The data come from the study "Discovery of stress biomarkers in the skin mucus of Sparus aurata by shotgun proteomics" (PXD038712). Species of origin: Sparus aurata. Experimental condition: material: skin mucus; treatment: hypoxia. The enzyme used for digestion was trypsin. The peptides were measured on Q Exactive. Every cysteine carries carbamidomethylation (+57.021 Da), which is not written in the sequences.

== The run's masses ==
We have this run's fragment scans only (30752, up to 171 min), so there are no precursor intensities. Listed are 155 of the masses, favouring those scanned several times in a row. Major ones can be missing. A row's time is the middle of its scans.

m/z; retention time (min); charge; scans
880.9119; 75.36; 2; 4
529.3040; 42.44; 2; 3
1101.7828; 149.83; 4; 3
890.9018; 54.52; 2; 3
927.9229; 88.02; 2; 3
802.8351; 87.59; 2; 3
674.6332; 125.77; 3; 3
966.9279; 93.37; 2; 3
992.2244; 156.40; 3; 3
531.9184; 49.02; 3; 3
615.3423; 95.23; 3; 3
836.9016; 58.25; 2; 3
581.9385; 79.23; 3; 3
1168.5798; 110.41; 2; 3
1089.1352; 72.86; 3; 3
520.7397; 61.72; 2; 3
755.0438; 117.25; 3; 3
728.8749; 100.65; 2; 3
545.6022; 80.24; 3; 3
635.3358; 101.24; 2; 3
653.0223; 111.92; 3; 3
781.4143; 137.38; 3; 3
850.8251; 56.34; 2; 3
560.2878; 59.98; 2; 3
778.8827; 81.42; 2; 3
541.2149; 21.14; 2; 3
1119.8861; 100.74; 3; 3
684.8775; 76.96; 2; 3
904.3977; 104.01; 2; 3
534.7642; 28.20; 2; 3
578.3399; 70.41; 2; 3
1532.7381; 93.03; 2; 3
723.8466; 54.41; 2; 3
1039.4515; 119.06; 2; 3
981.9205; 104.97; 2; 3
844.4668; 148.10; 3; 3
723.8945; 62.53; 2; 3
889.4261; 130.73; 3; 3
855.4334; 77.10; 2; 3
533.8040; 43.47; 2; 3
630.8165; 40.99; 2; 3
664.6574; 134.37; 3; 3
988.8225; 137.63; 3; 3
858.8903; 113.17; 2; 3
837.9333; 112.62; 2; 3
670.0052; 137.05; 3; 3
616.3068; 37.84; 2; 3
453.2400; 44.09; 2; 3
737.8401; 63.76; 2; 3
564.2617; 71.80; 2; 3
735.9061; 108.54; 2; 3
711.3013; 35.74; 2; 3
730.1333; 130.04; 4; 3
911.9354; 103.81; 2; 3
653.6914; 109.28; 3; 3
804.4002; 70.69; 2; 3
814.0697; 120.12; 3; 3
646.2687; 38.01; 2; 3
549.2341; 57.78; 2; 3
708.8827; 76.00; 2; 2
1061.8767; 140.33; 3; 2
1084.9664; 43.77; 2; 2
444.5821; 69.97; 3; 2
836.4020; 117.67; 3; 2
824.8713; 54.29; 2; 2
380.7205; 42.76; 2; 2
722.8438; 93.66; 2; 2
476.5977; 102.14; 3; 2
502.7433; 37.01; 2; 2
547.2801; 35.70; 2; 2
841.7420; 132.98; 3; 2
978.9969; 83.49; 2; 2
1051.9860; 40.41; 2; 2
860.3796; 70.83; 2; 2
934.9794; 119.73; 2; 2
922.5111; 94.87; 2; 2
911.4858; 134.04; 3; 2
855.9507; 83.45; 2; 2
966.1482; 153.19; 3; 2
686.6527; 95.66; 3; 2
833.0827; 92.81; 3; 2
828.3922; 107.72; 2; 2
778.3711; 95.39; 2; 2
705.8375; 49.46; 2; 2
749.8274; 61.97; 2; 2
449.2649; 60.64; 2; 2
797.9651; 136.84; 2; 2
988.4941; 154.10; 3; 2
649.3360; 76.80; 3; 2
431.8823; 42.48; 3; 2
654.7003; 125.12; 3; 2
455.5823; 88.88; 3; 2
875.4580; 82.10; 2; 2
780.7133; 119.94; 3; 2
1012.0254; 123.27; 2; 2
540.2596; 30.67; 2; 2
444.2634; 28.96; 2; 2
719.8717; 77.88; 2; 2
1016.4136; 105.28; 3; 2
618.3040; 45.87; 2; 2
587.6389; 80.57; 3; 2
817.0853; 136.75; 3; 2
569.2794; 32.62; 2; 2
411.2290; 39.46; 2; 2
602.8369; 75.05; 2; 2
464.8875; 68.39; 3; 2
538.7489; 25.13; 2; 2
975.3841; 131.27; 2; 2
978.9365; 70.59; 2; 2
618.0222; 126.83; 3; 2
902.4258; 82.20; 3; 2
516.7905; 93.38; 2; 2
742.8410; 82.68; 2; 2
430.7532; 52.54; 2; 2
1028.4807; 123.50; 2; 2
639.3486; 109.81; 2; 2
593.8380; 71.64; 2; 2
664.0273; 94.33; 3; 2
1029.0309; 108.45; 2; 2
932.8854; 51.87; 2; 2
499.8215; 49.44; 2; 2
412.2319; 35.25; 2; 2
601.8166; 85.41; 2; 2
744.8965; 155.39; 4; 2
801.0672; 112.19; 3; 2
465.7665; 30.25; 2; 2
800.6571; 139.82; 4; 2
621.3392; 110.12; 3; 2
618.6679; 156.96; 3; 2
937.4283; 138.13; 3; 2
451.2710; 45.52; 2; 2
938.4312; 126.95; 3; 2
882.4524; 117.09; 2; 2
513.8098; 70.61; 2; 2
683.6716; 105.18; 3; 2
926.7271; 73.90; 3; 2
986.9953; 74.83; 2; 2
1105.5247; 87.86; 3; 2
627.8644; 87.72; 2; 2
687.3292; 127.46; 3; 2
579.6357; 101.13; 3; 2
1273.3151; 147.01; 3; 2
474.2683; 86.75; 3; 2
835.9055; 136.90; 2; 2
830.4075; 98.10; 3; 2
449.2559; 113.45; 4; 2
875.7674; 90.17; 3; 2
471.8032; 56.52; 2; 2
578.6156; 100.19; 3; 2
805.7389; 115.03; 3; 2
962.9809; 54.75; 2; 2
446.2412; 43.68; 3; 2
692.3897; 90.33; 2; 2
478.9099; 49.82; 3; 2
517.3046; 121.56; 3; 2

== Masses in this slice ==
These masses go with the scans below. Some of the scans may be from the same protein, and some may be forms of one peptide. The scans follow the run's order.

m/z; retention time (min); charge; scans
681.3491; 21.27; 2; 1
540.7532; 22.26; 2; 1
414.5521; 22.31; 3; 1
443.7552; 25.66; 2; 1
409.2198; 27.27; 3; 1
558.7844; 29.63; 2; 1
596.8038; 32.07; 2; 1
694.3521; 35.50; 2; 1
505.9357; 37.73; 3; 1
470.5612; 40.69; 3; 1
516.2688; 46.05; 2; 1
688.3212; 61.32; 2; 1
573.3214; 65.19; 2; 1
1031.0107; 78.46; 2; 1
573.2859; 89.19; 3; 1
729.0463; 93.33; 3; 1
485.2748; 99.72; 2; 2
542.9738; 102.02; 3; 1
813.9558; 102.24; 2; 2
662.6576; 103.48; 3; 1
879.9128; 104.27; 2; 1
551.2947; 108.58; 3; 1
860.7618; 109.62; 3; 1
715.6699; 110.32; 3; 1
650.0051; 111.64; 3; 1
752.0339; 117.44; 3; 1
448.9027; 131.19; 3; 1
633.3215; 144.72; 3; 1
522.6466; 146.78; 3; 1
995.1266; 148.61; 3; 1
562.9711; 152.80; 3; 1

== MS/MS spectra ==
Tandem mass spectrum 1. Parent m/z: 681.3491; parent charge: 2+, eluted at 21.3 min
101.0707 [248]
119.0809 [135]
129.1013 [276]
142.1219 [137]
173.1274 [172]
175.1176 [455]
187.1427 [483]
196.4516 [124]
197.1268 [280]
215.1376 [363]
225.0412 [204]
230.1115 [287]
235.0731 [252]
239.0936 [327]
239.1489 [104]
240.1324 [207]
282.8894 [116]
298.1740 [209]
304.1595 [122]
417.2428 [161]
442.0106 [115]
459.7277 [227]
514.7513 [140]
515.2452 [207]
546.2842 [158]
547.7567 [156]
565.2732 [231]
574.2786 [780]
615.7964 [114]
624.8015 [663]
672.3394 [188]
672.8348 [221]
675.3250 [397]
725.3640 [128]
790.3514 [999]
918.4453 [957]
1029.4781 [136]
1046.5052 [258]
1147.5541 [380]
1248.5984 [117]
Assignments: 101.0707 Q immonium, 175.1176 y1, 187.1427 a2, 197.1268 b2-18, 215.1376 b2, 230.1115 internal TQ, 298.1740 b3-18, 304.1595 y2, 417.2428 y3, 459.7277 y7(2+), 514.7513 y8-18(2+), 515.2452 y8-17(2+), 546.2842 y4, 565.2732 y9-18(2+), 574.2786 y9(2+), 615.7964 y10-18(2+), 624.8015 y10(2+), 672.3394 p-18(2+), 672.8348 p-17(2+), 675.3250 y5, 790.3514 y6, 918.4453 y7, 1029.4781 y8-17, 1046.5052 y8, 1147.5541 y9, 1248.5984 y10
Sequence: ITTQKDEEIER
Confidence: confident

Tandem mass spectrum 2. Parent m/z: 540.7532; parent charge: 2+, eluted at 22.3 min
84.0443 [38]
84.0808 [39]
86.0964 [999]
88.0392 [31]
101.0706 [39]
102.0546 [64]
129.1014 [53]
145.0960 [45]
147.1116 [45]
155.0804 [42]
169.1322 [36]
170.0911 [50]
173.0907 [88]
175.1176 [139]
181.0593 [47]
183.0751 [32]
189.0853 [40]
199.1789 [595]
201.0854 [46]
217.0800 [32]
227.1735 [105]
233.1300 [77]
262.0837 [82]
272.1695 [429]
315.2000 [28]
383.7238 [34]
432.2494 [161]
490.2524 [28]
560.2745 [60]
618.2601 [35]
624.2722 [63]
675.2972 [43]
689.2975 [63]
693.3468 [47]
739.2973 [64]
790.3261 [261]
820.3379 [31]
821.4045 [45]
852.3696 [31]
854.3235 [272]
Assignments: 86.0964 L/I immonium, 88.0392 D immonium, 175.1176 y1, 189.0853 internal DT-28, 199.1789 a2, 217.0800 internal DT, 227.1735 b2, 262.0837 internal NM[+15.9949], 560.2745 y5-64, 624.2722 y5, 675.2972 y6-64, 739.2973 y6, 790.3261 y7-64, 854.3235 y7
Sequence: LIDDTNM[+15.9949]SR
Confidence: confident

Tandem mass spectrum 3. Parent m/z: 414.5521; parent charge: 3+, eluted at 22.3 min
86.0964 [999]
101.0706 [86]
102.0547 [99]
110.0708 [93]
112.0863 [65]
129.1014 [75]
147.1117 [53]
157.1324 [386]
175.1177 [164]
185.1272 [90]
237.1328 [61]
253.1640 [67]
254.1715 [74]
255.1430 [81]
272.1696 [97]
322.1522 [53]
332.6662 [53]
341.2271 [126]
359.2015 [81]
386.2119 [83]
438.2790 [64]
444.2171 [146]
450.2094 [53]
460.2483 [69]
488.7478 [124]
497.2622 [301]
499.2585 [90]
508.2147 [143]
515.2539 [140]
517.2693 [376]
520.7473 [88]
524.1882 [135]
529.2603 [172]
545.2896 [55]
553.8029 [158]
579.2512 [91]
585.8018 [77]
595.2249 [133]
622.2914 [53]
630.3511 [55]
Assignments: 86.0964 L/I immonium, 101.0706 Q immonium, 102.0547 E immonium, 112.0863 R-17 immonium, 157.1324 a2, 175.1177 y1, 185.1272 b2, 322.1522 y2, 341.2271 b3, 386.2119 y3-64, 438.2790 b4, 450.2094 y3, 497.2622 y8-64(2+), 515.2539 y4-64, 520.7473 y8-17(2+), 529.2603 y8(2+), 553.8029 y9-64(2+), 579.2512 y4, 585.8018 y9(2+)
Sequence: ALRPPQEQM[+15.9949]R
Confidence: confident

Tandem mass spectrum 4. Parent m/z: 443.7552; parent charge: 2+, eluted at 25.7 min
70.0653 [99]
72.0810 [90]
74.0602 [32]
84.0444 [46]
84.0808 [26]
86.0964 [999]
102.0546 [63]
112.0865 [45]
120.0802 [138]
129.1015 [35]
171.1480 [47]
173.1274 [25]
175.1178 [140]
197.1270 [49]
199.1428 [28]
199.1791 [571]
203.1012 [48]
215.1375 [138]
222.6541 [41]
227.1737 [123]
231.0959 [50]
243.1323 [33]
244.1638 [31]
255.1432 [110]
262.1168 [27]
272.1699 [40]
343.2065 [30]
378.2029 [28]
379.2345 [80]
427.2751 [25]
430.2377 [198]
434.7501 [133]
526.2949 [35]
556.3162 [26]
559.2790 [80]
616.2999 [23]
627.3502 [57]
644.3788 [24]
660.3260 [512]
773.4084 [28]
Assignments: 70.0653 P immonium, 74.0602 T immonium, 84.0444 E-18 immonium, 86.0964 L/I immonium, 102.0546 E immonium, 112.0865 R-17 immonium, 175.1178 y1, 197.1270 internal IT-18, 199.1791 a2, 203.1012 internal TE-28, 215.1375 internal IT, 227.1737 b2, 231.0959 internal TE, 255.1432 y2-17, 272.1699 y2, 343.2065 y3, 378.2029 y7-18(2+), 430.2377 y4, 559.2790 y5, 660.3260 y6, 773.4084 y7
Sequence: LITESAPR
Confidence: confident

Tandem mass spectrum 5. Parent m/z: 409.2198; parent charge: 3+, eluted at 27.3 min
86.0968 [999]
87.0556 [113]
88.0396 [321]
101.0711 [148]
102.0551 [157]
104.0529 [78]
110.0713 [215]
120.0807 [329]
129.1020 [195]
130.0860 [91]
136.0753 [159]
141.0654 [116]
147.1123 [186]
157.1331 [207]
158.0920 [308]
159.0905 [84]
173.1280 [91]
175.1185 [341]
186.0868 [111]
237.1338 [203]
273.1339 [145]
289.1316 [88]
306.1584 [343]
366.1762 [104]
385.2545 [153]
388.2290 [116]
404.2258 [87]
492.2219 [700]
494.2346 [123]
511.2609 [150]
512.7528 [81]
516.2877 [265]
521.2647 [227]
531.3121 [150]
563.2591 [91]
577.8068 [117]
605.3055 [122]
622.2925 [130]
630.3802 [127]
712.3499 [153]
Against scan 3, the neutral mass is about 16.00 Da lighter. Shared peaks include that scan's y1. Moved by the same mass, divided by the ion's charge: scan 3's y2 to 306.1584, y4 to 563.2591, y8(2+) to 521.2647, y9(2+) to 577.8068.
Assignments: 86.0968 L/I immonium, 101.0711 Q immonium, 102.0551 E immonium, 104.0529 M immonium, 157.1331 a2, 158.0920 y1-17, 175.1185 y1, 289.1316 y2-17, 306.1584 y2, 512.7528 y8-17(2+), 521.2647 y8(2+), 563.2591 y4, 577.8068 y9(2+)
Sequence: ALRPPQEQMR
Confidence: confident
Probable co-eluting peptide: VHEQQLGEMR [z=3] - 237.1338 b2, 366.1762 b3, 492.2219 y4, 494.2346 b4, 605.3055 y5, 622.2925 b5

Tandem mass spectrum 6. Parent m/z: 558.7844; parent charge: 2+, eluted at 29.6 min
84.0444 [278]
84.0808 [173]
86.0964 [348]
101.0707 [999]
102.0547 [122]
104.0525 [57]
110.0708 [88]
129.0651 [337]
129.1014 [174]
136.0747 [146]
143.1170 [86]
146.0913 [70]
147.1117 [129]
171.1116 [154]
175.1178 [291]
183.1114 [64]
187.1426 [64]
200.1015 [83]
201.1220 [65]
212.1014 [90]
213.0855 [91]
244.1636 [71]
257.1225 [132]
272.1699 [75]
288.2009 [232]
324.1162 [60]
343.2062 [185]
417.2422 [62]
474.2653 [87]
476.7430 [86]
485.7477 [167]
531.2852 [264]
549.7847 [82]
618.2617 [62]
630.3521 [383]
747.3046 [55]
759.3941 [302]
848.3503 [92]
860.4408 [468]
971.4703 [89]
Assignments: 84.0444 E-18 immonium, 86.0964 L/I immonium, 101.0707 a2, 102.0547 E immonium, 129.0651 b2, 175.1178 y1, 200.1015 internal AQ, 257.1225 b3, 288.2009 y2, 417.2422 y3, 485.7477 y8-18(2+), 531.2852 y4, 630.3521 y5, 759.3941 y6, 860.4408 y7, 971.4703 y8-17
Sequence: GAQTEVNELR
Confidence: confident

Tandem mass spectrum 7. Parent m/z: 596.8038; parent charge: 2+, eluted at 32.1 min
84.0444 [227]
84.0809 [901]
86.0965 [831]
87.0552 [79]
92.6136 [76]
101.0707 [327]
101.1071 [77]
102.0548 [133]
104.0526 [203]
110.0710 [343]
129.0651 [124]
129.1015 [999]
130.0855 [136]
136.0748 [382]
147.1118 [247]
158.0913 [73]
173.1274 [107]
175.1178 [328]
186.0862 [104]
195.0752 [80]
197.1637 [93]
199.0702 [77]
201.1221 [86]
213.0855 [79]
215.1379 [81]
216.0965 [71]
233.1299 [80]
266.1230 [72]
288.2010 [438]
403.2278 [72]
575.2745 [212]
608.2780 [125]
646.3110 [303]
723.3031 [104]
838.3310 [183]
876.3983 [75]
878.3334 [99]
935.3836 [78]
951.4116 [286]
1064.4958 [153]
Assignments: 84.0809 K-17 immonium, 86.0965 L/I immonium, 87.0552 N immonium, 101.1071 a1, 104.0526 M immonium, 158.0913 y1-17, 175.1178 y1, 608.2780 y5, 723.3031 y6, 838.3310 y7, 951.4116 y8, 1064.4958 y9
Sequence: KLIDDTNMSR
Confidence: confident

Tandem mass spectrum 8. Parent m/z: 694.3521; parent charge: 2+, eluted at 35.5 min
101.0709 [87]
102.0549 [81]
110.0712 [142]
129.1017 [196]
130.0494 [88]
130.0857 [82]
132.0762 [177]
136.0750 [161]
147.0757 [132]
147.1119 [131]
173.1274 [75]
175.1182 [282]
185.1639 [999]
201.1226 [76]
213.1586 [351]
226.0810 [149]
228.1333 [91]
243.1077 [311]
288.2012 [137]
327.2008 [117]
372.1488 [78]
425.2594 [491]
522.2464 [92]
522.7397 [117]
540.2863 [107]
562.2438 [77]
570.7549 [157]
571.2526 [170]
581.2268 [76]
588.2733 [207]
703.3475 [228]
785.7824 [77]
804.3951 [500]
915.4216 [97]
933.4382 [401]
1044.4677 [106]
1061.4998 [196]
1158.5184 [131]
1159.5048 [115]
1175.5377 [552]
Assignments: 101.0709 Q immonium, 102.0549 E immonium, 110.0712 H immonium, 136.0750 Y immonium, 175.1182 y1, 185.1639 a2, 213.1586 b2, 228.1333 internal IN, 243.1077 internal NQ, 288.2012 y2, 327.2008 b3, 372.1488 internal NQE, 425.2594 y3, 522.2464 y8-18(2+), 522.7397 y8-17(2+), 540.2863 y4, 588.2733 y9(2+), 703.3475 y5, 804.3951 y6, 915.4216 y7-18, 933.4382 y7, 1044.4677 y8-17, 1061.4998 y8, 1158.5184 y9-17, 1175.5377 y9
Sequence: VINQETYDHIR
Confidence: confident

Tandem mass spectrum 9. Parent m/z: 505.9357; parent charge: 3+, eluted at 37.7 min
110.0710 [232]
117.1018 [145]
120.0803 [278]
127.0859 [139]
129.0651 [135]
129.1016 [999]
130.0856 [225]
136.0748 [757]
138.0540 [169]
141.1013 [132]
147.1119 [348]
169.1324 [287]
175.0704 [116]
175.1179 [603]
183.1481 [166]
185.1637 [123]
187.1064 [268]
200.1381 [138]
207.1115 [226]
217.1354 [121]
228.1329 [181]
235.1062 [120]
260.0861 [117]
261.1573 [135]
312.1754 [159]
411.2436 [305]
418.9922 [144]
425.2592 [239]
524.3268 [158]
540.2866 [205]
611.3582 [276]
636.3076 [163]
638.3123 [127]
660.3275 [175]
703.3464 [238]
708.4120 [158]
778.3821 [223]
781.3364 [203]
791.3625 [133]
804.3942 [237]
Relative to scan 8, this peptide measures about 128.10 Da heavier. The peaks in common include scan 8's y1, y3, y4, y5 and y6.
Assignments: 110.0710 H immonium, 136.0748 Y immonium, 175.1179 y1, 425.2592 y3, 540.2866 y4, 703.3464 y5, 804.3942 y6
Sequence: KVINQETYDHIR
Confidence: probable

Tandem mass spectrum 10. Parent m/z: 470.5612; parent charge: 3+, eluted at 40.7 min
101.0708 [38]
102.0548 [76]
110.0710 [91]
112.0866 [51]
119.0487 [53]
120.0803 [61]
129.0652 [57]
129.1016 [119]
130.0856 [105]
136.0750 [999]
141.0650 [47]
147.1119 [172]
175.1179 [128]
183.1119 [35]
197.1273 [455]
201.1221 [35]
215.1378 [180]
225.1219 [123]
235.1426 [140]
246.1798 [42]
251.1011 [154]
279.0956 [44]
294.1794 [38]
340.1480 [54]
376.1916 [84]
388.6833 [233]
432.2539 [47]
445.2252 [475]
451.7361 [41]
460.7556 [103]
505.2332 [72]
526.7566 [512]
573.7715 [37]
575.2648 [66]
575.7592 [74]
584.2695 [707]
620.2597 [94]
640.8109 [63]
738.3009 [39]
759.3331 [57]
Assignments: 102.0548 a1, 112.0866 R-17 immonium, 136.0750 Y immonium, 175.1179 y1, 215.1378 a2, 225.1219 b2-18, 251.1011 internal DY-28, 279.0956 internal DY, 340.1480 b3-18, 376.1916 y3, 388.6833 y6(2+), 445.2252 y7(2+), 505.2332 y4, 526.7566 y8(2+), 575.2648 y9-18(2+), 575.7592 y9-17(2+), 584.2695 y9(2+), 620.2597 y5, 640.8109 y10(2+), 759.3331 y6-17
Sequence: ELDYIRDESNR
Confidence: confident

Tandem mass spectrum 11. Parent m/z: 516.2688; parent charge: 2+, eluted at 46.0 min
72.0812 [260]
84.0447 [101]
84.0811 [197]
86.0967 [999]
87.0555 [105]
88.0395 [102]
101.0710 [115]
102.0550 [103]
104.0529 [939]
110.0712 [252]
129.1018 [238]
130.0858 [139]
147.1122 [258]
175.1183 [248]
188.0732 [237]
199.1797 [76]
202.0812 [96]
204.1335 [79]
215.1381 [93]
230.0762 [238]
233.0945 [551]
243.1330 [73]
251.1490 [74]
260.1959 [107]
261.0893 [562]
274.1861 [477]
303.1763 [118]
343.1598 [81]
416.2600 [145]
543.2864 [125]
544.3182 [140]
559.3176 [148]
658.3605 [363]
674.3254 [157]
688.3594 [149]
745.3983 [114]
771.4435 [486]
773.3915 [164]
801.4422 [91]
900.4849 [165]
Assignments: 84.0447 E-18 immonium, 86.0967 L/I immonium, 87.0555 N immonium, 101.0710 Q immonium, 102.0550 E immonium, 104.0529 M immonium, 175.1183 y1, 215.1381 internal EL-28, 233.0945 a2, 243.1330 internal EL, 261.0893 b2, 303.1763 y2, 416.2600 y3, 544.3182 y4, 658.3605 y5, 771.4435 y6, 900.4849 y7
Sequence: MELNQLQR
Confidence: confident

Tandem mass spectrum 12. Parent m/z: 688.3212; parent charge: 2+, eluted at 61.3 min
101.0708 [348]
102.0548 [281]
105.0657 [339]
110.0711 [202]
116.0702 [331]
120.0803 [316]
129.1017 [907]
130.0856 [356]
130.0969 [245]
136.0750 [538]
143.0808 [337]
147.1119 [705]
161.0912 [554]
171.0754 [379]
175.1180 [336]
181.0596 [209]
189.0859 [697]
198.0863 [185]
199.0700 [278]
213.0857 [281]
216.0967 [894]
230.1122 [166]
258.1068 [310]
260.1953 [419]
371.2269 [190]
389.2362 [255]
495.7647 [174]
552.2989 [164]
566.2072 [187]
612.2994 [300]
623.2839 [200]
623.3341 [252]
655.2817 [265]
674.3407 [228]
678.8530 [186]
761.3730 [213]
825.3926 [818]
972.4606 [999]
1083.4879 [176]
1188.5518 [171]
Assignments: 101.0708 Q immonium, 102.0548 E immonium, 120.0803 F immonium, 129.1017 y1-18, 130.0856 y1-17, 136.0750 Y immonium, 147.1119 y1, 161.0912 a2, 171.0754 b2-18, 189.0859 b2, 198.0863 internal SQ-18, 216.0967 internal SQ, 258.1068 b3-18, 260.1953 y2, 371.2269 y3-18, 389.2362 y3, 552.2989 y4, 623.3341 y5, 825.3926 y7, 972.4606 y8, 1083.4879 y9-17
Sequence: STSQFSDAYEIK
Confidence: confident

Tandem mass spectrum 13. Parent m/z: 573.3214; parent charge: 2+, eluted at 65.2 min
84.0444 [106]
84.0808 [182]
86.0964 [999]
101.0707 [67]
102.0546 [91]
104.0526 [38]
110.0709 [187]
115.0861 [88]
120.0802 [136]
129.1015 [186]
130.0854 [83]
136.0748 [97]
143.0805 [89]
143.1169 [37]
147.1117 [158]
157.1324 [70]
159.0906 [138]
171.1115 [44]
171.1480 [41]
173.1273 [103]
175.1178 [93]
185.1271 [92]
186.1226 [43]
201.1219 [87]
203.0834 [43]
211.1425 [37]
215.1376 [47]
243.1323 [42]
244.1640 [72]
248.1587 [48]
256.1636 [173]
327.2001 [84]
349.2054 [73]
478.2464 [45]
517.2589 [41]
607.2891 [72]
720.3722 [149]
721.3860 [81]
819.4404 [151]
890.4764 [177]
Assignments: 84.0444 E-18 immonium, 84.0808 K-17 immonium, 86.0964 L/I immonium, 102.0546 E immonium, 115.0861 a2, 129.1015 y1-18, 130.0854 y1-17, 143.0805 b2, 143.1169 internal AV-28, 147.1117 y1, 157.1324 internal AI-28, 171.1115 internal AV, 185.1271 internal AI, 215.1376 internal LE-28, 243.1323 internal LE, 248.1587 y2, 256.1636 b3, 327.2001 b4, 349.2054 y3, 478.2464 y4, 607.2891 y5, 720.3722 y6, 819.4404 y7, 890.4764 y8
Sequence: AAIAVLEETTK
Confidence: confident

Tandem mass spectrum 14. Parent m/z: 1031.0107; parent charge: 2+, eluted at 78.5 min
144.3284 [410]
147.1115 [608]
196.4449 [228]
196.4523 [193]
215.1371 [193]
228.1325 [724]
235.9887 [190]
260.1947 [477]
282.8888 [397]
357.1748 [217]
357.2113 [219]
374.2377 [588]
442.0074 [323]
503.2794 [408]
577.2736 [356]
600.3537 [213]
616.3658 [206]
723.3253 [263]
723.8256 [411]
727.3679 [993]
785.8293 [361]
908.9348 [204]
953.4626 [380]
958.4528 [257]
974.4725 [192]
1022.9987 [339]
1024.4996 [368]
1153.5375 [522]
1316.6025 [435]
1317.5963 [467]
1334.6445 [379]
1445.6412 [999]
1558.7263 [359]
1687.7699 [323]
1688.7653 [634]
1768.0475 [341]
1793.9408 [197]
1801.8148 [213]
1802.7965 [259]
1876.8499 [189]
Assignments: 147.1115 y1, 228.1325 b2, 260.1947 y2, 357.1748 internal QVE, 357.2113 y3-17, 374.2377 y3, 503.2794 y4, 577.2736 b10(2+), 616.3658 y5, 723.3253 b12(2+), 723.8256 b12(2+) isotope, 727.3679 b6, 908.9348 y15-17(2+), 953.4626 b8, 1024.4996 b9, 1153.5375 b10, 1316.6025 b11, 1317.5963 b11 isotope, 1334.6445 y11, 1445.6412 b12, 1558.7263 b13, 1687.7699 b14, 1688.7653 b14 isotope, 1801.8148 b15
Sequence: VQVERDPEAEYEIENLK
Confidence: confident

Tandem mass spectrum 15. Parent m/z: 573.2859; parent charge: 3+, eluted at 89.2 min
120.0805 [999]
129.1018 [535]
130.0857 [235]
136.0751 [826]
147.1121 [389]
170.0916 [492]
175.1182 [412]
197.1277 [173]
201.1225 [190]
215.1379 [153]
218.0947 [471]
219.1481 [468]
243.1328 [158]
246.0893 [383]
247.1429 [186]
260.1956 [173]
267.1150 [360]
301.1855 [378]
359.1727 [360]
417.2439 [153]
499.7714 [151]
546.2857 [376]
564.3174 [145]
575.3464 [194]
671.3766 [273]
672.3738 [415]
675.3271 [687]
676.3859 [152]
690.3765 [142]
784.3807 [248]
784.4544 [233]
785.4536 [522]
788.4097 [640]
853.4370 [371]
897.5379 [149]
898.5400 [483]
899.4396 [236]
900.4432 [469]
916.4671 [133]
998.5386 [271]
Assignments: 120.0805 b2-18(2+), 175.1182 y1, 417.2439 y3, 546.2857 y4, 675.3271 y5, 788.4097 y6, 899.4396 y7-17, 916.4671 y7
Sequence: QKADLDMQLEELER
Confidence: probable

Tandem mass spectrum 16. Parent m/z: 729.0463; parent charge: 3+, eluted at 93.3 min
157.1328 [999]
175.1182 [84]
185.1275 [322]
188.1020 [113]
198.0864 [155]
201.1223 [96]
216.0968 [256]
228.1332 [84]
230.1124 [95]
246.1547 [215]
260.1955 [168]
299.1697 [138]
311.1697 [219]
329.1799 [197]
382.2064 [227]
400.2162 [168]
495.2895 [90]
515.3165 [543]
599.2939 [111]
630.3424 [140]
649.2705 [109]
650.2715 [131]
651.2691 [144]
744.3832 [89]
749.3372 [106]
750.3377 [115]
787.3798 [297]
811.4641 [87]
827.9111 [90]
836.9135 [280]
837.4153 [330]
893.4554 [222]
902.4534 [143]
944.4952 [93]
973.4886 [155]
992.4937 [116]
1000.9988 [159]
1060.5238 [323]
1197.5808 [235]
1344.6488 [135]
Assignments: 157.1328 a2, 185.1275 b2, 188.1020 internal NT-28, 198.0864 internal NT-18, 201.1223 internal VT, 216.0968 internal NT, 228.1332 internal IN, 230.1124 internal TQ, 260.1955 y2, 299.1697 b3, 311.1697 internal INT-18, 329.1799 internal INT, 382.2064 b4-18, 400.2162 b4, 495.2895 b5-18, 515.3165 y5, 599.2939 y12(2+), 630.3424 y6, 744.3832 y7, 787.3798 y15(2+), 827.9111 y16-18(2+), 836.9135 y16(2+), 837.4153 y16(2+) isotope, 893.4554 y17(2+), 902.4534 y9, 973.4886 y10, 992.4937 y19-17(2+), 1000.9988 y19(2+), 1060.5238 y11, 1197.5808 y12, 1344.6488 y13
Sequence: AINTLVTQFHSASANN[+0.9840]GPTLK
Confidence: confident

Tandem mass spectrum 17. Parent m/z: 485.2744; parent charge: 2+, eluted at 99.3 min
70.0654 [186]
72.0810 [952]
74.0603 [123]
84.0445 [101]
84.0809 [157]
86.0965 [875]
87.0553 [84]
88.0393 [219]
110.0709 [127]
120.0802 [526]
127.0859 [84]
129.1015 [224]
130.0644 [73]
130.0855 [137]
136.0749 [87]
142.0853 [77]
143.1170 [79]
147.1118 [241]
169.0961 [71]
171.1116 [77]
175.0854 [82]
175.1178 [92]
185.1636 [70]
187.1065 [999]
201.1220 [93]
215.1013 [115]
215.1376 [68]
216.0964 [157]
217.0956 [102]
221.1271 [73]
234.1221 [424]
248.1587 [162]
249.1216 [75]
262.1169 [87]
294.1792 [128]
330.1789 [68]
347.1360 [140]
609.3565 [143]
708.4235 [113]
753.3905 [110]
Assignments: 72.0810 V immonium, 74.0603 T immonium, 84.0809 K-17 immonium, 86.0965 L/I immonium, 87.0553 a1, 120.0802 F immonium, 129.1015 y1-18, 130.0855 y1-17, 147.1118 y1, 201.1220 internal VT, 215.1376 internal IT, 221.1271 internal TF-28, 234.1221 a2, 248.1587 y2, 249.1216 internal TF, 262.1169 b2, 609.3565 y5, 708.4235 y6
Sequence: NFVTFITK
Confidence: confident

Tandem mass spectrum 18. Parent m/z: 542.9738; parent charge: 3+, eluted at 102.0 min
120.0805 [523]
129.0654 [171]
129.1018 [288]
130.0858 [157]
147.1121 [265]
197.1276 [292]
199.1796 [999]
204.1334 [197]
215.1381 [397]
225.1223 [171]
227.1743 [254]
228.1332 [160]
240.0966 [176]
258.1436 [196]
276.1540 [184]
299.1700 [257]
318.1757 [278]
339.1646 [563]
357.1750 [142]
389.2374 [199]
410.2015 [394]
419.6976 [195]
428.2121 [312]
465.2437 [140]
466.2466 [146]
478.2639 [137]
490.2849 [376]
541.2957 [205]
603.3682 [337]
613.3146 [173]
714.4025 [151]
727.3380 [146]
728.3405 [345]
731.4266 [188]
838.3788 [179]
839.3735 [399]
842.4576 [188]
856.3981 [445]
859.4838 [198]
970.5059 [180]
Assignments: 129.1018 y1-18, 130.0858 y1-17, 147.1121 y1, 215.1381 a2, 225.1223 b2-18, 228.1332 internal LN, 258.1436 y2-18, 276.1540 y2, 299.1700 internal LNA, 339.1646 b3-18, 357.1750 b3, 389.2374 y3, 410.2015 b4-18, 428.2121 b4, 490.2849 y4, 541.2957 b5, 603.3682 y5, 714.4025 y6-17, 731.4266 y6, 842.4576 y7-17, 859.4838 y7
Sequence: ELNALVQQQLTLEK
Confidence: confident

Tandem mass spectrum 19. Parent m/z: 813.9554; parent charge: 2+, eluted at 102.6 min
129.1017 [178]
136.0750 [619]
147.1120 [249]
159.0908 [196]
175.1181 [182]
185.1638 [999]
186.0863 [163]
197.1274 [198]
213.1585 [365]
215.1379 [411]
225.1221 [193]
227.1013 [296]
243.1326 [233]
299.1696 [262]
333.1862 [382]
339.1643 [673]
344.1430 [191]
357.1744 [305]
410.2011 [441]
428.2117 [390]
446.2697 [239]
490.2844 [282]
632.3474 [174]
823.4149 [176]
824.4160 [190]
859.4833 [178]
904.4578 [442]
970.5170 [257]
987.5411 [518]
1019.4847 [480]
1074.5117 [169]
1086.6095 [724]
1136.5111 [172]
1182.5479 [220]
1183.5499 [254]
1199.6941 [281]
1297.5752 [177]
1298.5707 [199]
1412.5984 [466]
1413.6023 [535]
The same neutral mass as scan 18, at another charge. The peaks in common include scan 18's b3, b4, y1, y4 and y7.
Assignments: 129.1017 y1-18, 147.1120 y1, 215.1379 a2, 225.1221 b2-18, 243.1326 b2, 299.1696 internal LNA, 339.1643 b3-18, 357.1744 b3, 410.2011 b4-18, 428.2117 b4, 490.2844 y4, 859.4833 y7, 970.5170 y8-17, 987.5411 y8, 1086.6095 y9, 1199.6941 y10
Sequence: ELNALVQQQLTLEK
Confidence: confident

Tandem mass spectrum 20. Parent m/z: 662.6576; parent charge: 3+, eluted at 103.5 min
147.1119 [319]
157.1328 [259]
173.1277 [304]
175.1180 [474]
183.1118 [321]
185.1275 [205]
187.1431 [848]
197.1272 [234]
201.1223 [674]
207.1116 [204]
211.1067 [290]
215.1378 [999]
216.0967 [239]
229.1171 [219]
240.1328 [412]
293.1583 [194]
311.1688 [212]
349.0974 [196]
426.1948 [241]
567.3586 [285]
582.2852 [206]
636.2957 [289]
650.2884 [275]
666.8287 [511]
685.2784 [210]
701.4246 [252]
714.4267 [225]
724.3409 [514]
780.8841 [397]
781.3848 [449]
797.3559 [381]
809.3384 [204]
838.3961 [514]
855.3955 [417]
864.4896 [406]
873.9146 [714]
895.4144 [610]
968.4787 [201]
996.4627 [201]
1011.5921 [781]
Assignments: 175.1180 y1, 240.1328 b2, 293.1583 b3-18, 311.1688 b3, 426.1948 b4, 636.2957 b6-18, 666.8287 y10(2+), 724.3409 y11(2+), 780.8841 y12(2+), 781.3848 y12(2+) isotope, 838.3961 y13(2+), 873.9146 y14(2+)
Sequence: [-17.0265]-QKADLDMQLEELERER
Confidence: probable

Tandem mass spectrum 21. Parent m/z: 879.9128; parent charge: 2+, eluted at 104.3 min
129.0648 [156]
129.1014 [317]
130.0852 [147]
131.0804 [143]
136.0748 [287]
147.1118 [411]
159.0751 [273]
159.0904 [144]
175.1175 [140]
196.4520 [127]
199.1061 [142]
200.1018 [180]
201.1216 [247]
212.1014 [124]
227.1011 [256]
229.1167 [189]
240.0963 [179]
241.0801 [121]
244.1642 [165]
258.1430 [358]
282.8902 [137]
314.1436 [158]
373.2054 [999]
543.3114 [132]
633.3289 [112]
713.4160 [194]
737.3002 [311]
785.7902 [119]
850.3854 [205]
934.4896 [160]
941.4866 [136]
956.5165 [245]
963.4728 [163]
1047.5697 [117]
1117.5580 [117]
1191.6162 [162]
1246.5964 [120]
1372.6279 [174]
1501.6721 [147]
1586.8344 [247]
Assignments: 129.0648 internal AG, 129.1014 y1-18, 130.0852 y1-17, 131.0804 a2, 147.1118 y1, 159.0751 b2, 159.0904 W immonium, 199.1061 internal PE-28, 201.1216 internal VE-28, 227.1011 internal PE, 229.1167 internal VE, 258.1430 b3, 373.2054 y3, 543.3114 y5, 713.4160 y7, 956.5165 y9, 1372.6279 y13, 1501.6721 y14
Sequence: SAVEDDDAGWGLGIPEK
Confidence: confident
Probable co-eluting peptide: AQNAPCVTECVEAGNALLGCNMQK [z=3] - 200.1018 b2, 314.1436 b3, 737.3002 y6, 850.3854 y7, 963.4728 y8

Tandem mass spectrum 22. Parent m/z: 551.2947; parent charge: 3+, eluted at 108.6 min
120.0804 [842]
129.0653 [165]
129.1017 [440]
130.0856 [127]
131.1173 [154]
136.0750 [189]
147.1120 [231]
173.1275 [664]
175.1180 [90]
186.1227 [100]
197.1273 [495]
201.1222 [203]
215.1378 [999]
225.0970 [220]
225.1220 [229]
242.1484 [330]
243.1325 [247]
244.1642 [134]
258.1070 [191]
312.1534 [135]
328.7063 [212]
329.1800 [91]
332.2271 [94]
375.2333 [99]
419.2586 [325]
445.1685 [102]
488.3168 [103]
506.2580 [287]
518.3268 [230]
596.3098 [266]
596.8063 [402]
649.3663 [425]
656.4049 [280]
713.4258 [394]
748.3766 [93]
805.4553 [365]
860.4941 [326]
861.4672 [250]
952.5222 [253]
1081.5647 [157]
Assignments: 120.0804 F immonium, 129.1017 y1-18, 130.0856 y1-17, 147.1120 y1, 173.1275 internal IS-28, 186.1227 internal GK, 201.1222 internal IS, 215.1378 a2, 225.1220 b2-18, 242.1484 internal IQ, 243.1325 b2, 258.1070 internal QE, 312.1534 b3-18, 329.1800 internal SIQ, 332.2271 y3, 419.2586 y4, 518.3268 y5, 596.3098 y11-18(2+), 596.8063 y11-17(2+), 649.3663 y6, 805.4553 y8, 952.5222 y9, 1081.5647 y10
Sequence: EISIQEFGVMVSGKK
Confidence: confident
Probable co-eluting peptide: ELFGPALSIR [z=2] - 175.1180 y1, 375.2333 y3, 488.3168 y4, 656.4049 y6, 713.4258 y7, 860.4941 y8

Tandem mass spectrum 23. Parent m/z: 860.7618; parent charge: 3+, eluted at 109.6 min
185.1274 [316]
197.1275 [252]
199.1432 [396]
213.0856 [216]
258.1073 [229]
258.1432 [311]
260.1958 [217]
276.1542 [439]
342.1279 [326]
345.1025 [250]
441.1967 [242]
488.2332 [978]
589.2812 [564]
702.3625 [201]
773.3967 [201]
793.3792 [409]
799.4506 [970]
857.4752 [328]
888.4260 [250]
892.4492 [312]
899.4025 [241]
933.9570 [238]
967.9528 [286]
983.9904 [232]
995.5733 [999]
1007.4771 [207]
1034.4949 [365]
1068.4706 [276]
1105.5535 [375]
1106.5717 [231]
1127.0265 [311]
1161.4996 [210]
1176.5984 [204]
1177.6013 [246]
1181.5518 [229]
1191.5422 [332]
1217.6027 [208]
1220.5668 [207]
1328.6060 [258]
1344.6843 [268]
Assignments: 258.1432 internal GSL, 260.1958 y2, 342.1279 internal PDE, 441.1967 internal VPDE, 799.4506 y7, 995.5733 y9, 1068.4706 b11-18, 1181.5518 b12-18, 1328.6060 b13
Sequence: ESVVFHADGGSLEEQPVPDEVVLK
Confidence: possible

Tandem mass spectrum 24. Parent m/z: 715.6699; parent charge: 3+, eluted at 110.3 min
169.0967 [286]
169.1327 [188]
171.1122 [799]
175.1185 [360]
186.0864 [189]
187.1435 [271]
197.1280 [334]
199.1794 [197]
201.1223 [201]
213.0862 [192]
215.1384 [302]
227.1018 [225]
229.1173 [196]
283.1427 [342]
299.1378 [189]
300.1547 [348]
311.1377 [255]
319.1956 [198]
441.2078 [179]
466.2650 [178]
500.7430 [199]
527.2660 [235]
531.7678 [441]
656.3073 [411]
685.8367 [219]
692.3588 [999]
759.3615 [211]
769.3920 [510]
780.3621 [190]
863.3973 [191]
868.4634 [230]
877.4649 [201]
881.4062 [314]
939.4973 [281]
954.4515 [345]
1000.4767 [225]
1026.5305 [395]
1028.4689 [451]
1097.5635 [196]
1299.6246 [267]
Assignments: 169.0967 b2, 201.1223 y2-17, 319.1956 y3, 441.2078 b9(2+), 466.2650 y4, 692.3588 y6, 780.3621 b8, 863.3973 b9-18, 881.4062 b9, 954.4515 y8, 1000.4767 a10, 1028.4689 b10
Sequence: PAAGRPDDTFYFDPEFTAK
Confidence: probable

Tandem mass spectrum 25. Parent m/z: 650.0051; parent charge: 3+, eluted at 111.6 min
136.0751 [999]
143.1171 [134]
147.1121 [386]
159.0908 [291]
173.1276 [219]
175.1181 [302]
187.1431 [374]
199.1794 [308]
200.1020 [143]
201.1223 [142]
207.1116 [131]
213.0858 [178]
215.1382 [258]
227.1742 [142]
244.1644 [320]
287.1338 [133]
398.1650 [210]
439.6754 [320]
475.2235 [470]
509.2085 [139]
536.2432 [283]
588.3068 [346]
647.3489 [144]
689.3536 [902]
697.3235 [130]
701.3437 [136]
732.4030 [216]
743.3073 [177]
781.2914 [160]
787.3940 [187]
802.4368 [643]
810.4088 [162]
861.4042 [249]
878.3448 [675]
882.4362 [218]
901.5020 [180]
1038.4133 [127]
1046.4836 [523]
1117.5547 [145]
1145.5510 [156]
Assignments: 147.1121 y1, 244.1644 y2, 701.3437 b6, 732.4030 y7
Sequence: KEDTLNVSESLAAQFAPK
Confidence: possible

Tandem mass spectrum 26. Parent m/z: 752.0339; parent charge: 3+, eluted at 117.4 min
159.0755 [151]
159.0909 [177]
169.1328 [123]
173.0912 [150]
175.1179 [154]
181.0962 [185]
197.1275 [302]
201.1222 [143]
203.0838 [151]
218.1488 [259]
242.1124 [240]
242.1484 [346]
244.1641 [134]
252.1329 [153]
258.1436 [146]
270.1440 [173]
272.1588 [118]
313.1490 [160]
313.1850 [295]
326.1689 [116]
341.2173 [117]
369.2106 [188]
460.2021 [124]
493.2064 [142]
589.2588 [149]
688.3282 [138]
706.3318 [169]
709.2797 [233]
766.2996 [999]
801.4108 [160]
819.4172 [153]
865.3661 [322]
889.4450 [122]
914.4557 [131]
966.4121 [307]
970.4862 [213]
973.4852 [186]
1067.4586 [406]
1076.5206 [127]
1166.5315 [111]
Assignments: 159.0755 b2, 173.0912 internal AT, 201.1222 y2-17, 218.1488 y2, 242.1124 b3-18, 252.1329 internal PTA-18, 258.1436 internal TVG, 270.1440 internal PTA, 272.1588 internal TAV, 313.1490 b4-18, 369.2106 internal PTAV, 460.2021 b5, 493.2064 y4, 589.2588 b6-18, 688.3282 b7-18, 706.3318 b7, 709.2797 y6, 766.2996 y7, 801.4108 b8-18, 819.4172 b8, 865.3661 y8, 966.4121 y9, 1067.4586 y10, 1166.5315 y11
Sequence: SATAEFVLPTAVTTVGSECDAK
Confidence: confident

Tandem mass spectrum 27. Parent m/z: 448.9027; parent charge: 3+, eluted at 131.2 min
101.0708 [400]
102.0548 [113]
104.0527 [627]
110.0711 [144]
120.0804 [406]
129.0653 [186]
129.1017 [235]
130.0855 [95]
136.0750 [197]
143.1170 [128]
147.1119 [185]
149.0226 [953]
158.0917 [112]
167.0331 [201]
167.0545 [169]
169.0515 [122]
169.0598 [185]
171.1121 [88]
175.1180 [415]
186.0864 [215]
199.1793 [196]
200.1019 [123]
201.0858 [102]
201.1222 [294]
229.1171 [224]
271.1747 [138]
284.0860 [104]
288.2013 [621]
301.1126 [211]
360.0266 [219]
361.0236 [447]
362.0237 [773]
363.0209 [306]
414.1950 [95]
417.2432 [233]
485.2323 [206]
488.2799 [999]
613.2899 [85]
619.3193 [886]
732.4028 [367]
Assignments: 101.0708 Q immonium, 102.0548 E immonium, 104.0527 M immonium, 158.0917 a2, 169.0598 b2-17, 175.1180 y1, 186.0864 b2, 200.1019 internal AQ, 201.0858 internal AE, 201.1222 internal DL-28, 229.1171 internal DL, 271.1747 y2-17, 284.0860 b3-17, 288.2013 y2, 301.1126 b3, 414.1950 b4, 417.2432 y3, 485.2323 b5, 488.2799 y4, 613.2899 b6, 619.3193 y5, 732.4028 y6
Sequence: GQDLAQLMAEIR
Confidence: confident

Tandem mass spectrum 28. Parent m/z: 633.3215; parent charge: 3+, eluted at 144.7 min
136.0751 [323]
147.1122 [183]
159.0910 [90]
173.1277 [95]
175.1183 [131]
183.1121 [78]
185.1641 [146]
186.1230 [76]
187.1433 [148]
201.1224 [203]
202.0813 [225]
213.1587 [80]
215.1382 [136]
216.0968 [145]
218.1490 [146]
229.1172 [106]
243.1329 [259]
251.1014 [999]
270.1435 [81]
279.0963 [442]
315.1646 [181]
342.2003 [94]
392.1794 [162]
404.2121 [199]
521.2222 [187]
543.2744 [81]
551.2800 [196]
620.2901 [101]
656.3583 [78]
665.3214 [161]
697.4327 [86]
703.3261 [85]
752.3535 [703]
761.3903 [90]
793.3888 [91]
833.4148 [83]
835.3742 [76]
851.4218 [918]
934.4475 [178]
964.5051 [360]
Assignments: 136.0751 Y immonium, 147.1122 y1, 185.1641 internal VI-28, 201.1224 y2-17, 202.0813 internal SN, 213.1587 internal VI, 215.1382 internal LE-28, 216.0968 internal TN, 218.1490 y2, 229.1172 internal EV, 243.1329 internal LE, 251.1014 a2, 279.0963 b2, 315.1646 internal VTN, 342.2003 internal LEV, 392.1794 b3, 404.2121 y4, 521.2222 b4, 551.2800 y5, 620.2901 b5, 665.3214 y6, 703.3261 b6-18, 752.3535 y7, 833.4148 y8-18, 835.3742 b7, 851.4218 y8, 934.4475 b8, 964.5051 y9
Sequence: DYLEVTNVIVSNFGEAK
Confidence: confident

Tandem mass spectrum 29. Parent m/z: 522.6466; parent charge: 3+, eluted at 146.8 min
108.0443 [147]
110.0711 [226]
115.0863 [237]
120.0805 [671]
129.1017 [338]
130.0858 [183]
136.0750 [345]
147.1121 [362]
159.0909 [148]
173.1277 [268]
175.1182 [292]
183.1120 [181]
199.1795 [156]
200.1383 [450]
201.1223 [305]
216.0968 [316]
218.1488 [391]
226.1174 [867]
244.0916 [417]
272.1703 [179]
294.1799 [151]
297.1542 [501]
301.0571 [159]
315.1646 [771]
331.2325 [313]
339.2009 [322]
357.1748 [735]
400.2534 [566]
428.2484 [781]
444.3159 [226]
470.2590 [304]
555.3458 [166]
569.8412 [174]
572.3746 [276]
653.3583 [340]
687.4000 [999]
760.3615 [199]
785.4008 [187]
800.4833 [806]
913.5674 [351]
Assignments: 129.1017 y1-18, 130.0858 y1-17, 147.1121 y1, 173.1277 a2, 183.1120 b2-18, 200.1383 y2-18, 201.1223 b2, 216.0968 internal TN, 218.1488 y2, 226.1174 internal PQ, 244.0916 internal DQ, 297.1542 b3-18, 315.1646 b3, 331.2325 y3, 339.2009 internal IPQ, 357.1748 internal LDQ, 400.2534 a4, 428.2484 b4, 444.3159 y4, 470.2590 internal QILD, 555.3458 y5-17, 569.8412 y10(2+), 572.3746 y5, 653.3583 b6, 687.4000 y6, 800.4833 y7, 913.5674 y8
Sequence: VTNIPQILDQLLAK
Confidence: confident

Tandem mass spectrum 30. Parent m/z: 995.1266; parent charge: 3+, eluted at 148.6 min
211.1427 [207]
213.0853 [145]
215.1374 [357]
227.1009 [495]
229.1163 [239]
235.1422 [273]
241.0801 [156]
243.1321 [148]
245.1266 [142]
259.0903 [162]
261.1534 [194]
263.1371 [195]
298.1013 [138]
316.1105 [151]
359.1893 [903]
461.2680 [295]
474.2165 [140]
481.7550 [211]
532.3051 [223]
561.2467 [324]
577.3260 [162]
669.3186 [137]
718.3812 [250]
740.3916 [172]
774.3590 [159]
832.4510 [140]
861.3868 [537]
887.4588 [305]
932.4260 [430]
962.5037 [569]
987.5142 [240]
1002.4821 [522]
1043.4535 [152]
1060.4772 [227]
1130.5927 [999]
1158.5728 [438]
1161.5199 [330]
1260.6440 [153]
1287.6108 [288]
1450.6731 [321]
Assignments: 215.1374 a2, 243.1321 b2, 359.1893 y3, 474.2165 y4, 561.2467 y5, 669.3186 internal PEPLMT, 774.3590 y7, 861.3868 y8, 932.4260 y9, 1043.4535 y10-17, 1060.4772 y10, 1161.5199 y11
Sequence: ELPEPLMTFGLYDEWTQASNVSDPDK with an M+1 precursor
Confidence: probable

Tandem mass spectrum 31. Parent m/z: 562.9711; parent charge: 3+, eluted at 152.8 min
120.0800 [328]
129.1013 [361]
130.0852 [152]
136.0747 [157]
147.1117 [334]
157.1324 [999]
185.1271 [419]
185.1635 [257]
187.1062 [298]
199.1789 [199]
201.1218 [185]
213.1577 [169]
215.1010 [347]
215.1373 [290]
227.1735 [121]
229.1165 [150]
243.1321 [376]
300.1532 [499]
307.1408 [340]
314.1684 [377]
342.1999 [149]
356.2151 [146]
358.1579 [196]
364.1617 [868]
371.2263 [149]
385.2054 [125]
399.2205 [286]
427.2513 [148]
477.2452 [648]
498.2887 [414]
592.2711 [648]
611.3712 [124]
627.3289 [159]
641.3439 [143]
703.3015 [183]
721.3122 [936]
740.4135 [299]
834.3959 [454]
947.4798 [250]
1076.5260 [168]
Assignments: 129.1013 y1-18, 130.0852 y1-17, 147.1117 y1, 157.1324 a2, 185.1271 b2, 185.1635 internal VI-28, 187.1062 internal DV-28, 199.1789 internal LL-28, 201.1218 internal LD-28, 213.1577 internal VI, 215.1010 internal DV, 215.1373 internal IE-28, 227.1735 internal LL, 229.1165 internal LD, 243.1321 internal IE, 300.1532 b3, 307.1408 y2, 314.1684 internal DVV, 342.1999 internal VIE, 356.2151 internal IEL, 358.1579 internal LED, 364.1617 y3, 371.2263 a4, 399.2205 b4, 427.2513 internal LDVV, 477.2452 y4, 498.2887 b5, 592.2711 y5, 611.3712 b6, 703.3015 y6-18, 721.3122 y6, 740.4135 b7, 834.3959 y7, 947.4798 y8, 1076.5260 y9
Sequence: ALDVVIELLEDIGCK
Confidence: confident

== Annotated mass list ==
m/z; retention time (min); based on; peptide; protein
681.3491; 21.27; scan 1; ITTQKDEEIER; PPL
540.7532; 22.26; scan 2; LIDDTNM[+15.9949]SR; Keratin 18a, tandem duplicate 1 (A0A671U6B7) (or a close relative)
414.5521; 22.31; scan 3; ALRPPQEQM[+15.9949]R; PYD and CARD domain containing (A0A671Y314)
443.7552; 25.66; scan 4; LITESAPR; PPL
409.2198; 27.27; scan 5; ALRPPQEQMR; PYD and CARD domain containing (A0A671Y314)
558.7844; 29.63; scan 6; GAQTEVNELR; Keratin 18a, tandem duplicate 1 (A0A671U6B7) (or a close relative)
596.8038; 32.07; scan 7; KLIDDTNMSR; Keratin 18a, tandem duplicate 1 (A0A671U6B7) (or a close relative)
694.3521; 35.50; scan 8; VINQETYDHIR; PYD and CARD domain containing (A0A671Y314)
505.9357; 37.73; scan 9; KVINQETYDHIR; PYD and CARD domain containing (A0A671Y314)
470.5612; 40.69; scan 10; ELDYIRDESNR; PPL
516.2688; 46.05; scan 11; MELNQLQR; PPL
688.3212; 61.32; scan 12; STSQFSDAYEIK; RPS6KA3
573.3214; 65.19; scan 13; AAIAVLEETTK; RANBP2
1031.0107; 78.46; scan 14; VQVERDPEAEYEIENLK; PPL
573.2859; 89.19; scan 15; QKADLDMQLEELER; PPL
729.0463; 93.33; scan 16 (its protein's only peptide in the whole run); AINTLVTQFHSASANN[+0.9840]GPTLK; s100v2 (rests on one peptide)
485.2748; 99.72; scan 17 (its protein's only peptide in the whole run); NFVTFITK; ECI1 (rests on one peptide)
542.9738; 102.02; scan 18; ELNALVQQQLTLEK; PPL
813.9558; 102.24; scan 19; ELNALVQQQLTLEK; PPL
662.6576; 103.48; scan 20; [-17.0265]-QKADLDMQLEELERER; PPL
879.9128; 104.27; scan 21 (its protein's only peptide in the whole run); SAVEDDDAGWGLGIPEK; NAA35 (rests on one peptide)
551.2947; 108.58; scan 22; EISIQEFGVMVSGKK; PPL
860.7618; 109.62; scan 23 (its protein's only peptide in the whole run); ESVVFHADGGSLEEQPVPDEVVLK (uncertain); RIOK3, if the peptide is right (rests on one peptide)
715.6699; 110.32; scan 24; PAAGRPDDTFYFDPEFTAK; RPS6KA3
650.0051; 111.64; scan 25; KEDTLNVSESLAAQFAPK (uncertain); RANBP2, if the peptide is right
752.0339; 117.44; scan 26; SATAEFVLPTAVTTVGSECDAK; LAMP2
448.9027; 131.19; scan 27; GQDLAQLMAEIR; Keratin 18a, tandem duplicate 1 (A0A671U6B7) (or a close relative)
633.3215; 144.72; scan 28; DYLEVTNVIVSNFGEAK; PYD and CARD domain containing (A0A671Y314)
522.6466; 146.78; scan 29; VTNIPQILDQLLAK; a variant or close relative of PYD and CARD domain containing (A0A671Y314)
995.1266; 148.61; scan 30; ELPEPLMTFGLYDEWTQASNVSDPDK with an M+1 precursor; arhgap17b
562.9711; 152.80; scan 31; ALDVVIELLEDIGCK; PYD and CARD domain containing (A0A671Y314)

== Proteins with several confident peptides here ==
- Scans 1, 4, 10, 11, 14, 15, 18, 19, 20 and 22: 9 peptides of Periplakin (PPL, A0A671V0I1). These scans cover residues 1388-1411, 1480-1493, 1506-1522, 1559-1569, 1597-1604, 1627-1637 and 1744-1758 of its 1758 residues.
- Scans 2, 6, 7 and 27: 4 peptides of Keratin 18a, tandem duplicate 1 (LOC115585319, A0A671U6B7). These scans cover residues 188-197, 243-254 and 292-301 of its 427 residues.
- Scans 3, 5, 8, 9, 28, 29 and 31: 6 peptides of PYD and CARD domain containing (LOC115567534, A0A671Y314) or of its close relatives.
- Scans 12 and 24: 2 peptides of non-specific serine/threonine protein kinase (RPS6KA3, A0A671X6R3). These scans cover residues 321-339 and 384-395 of its 710 residues.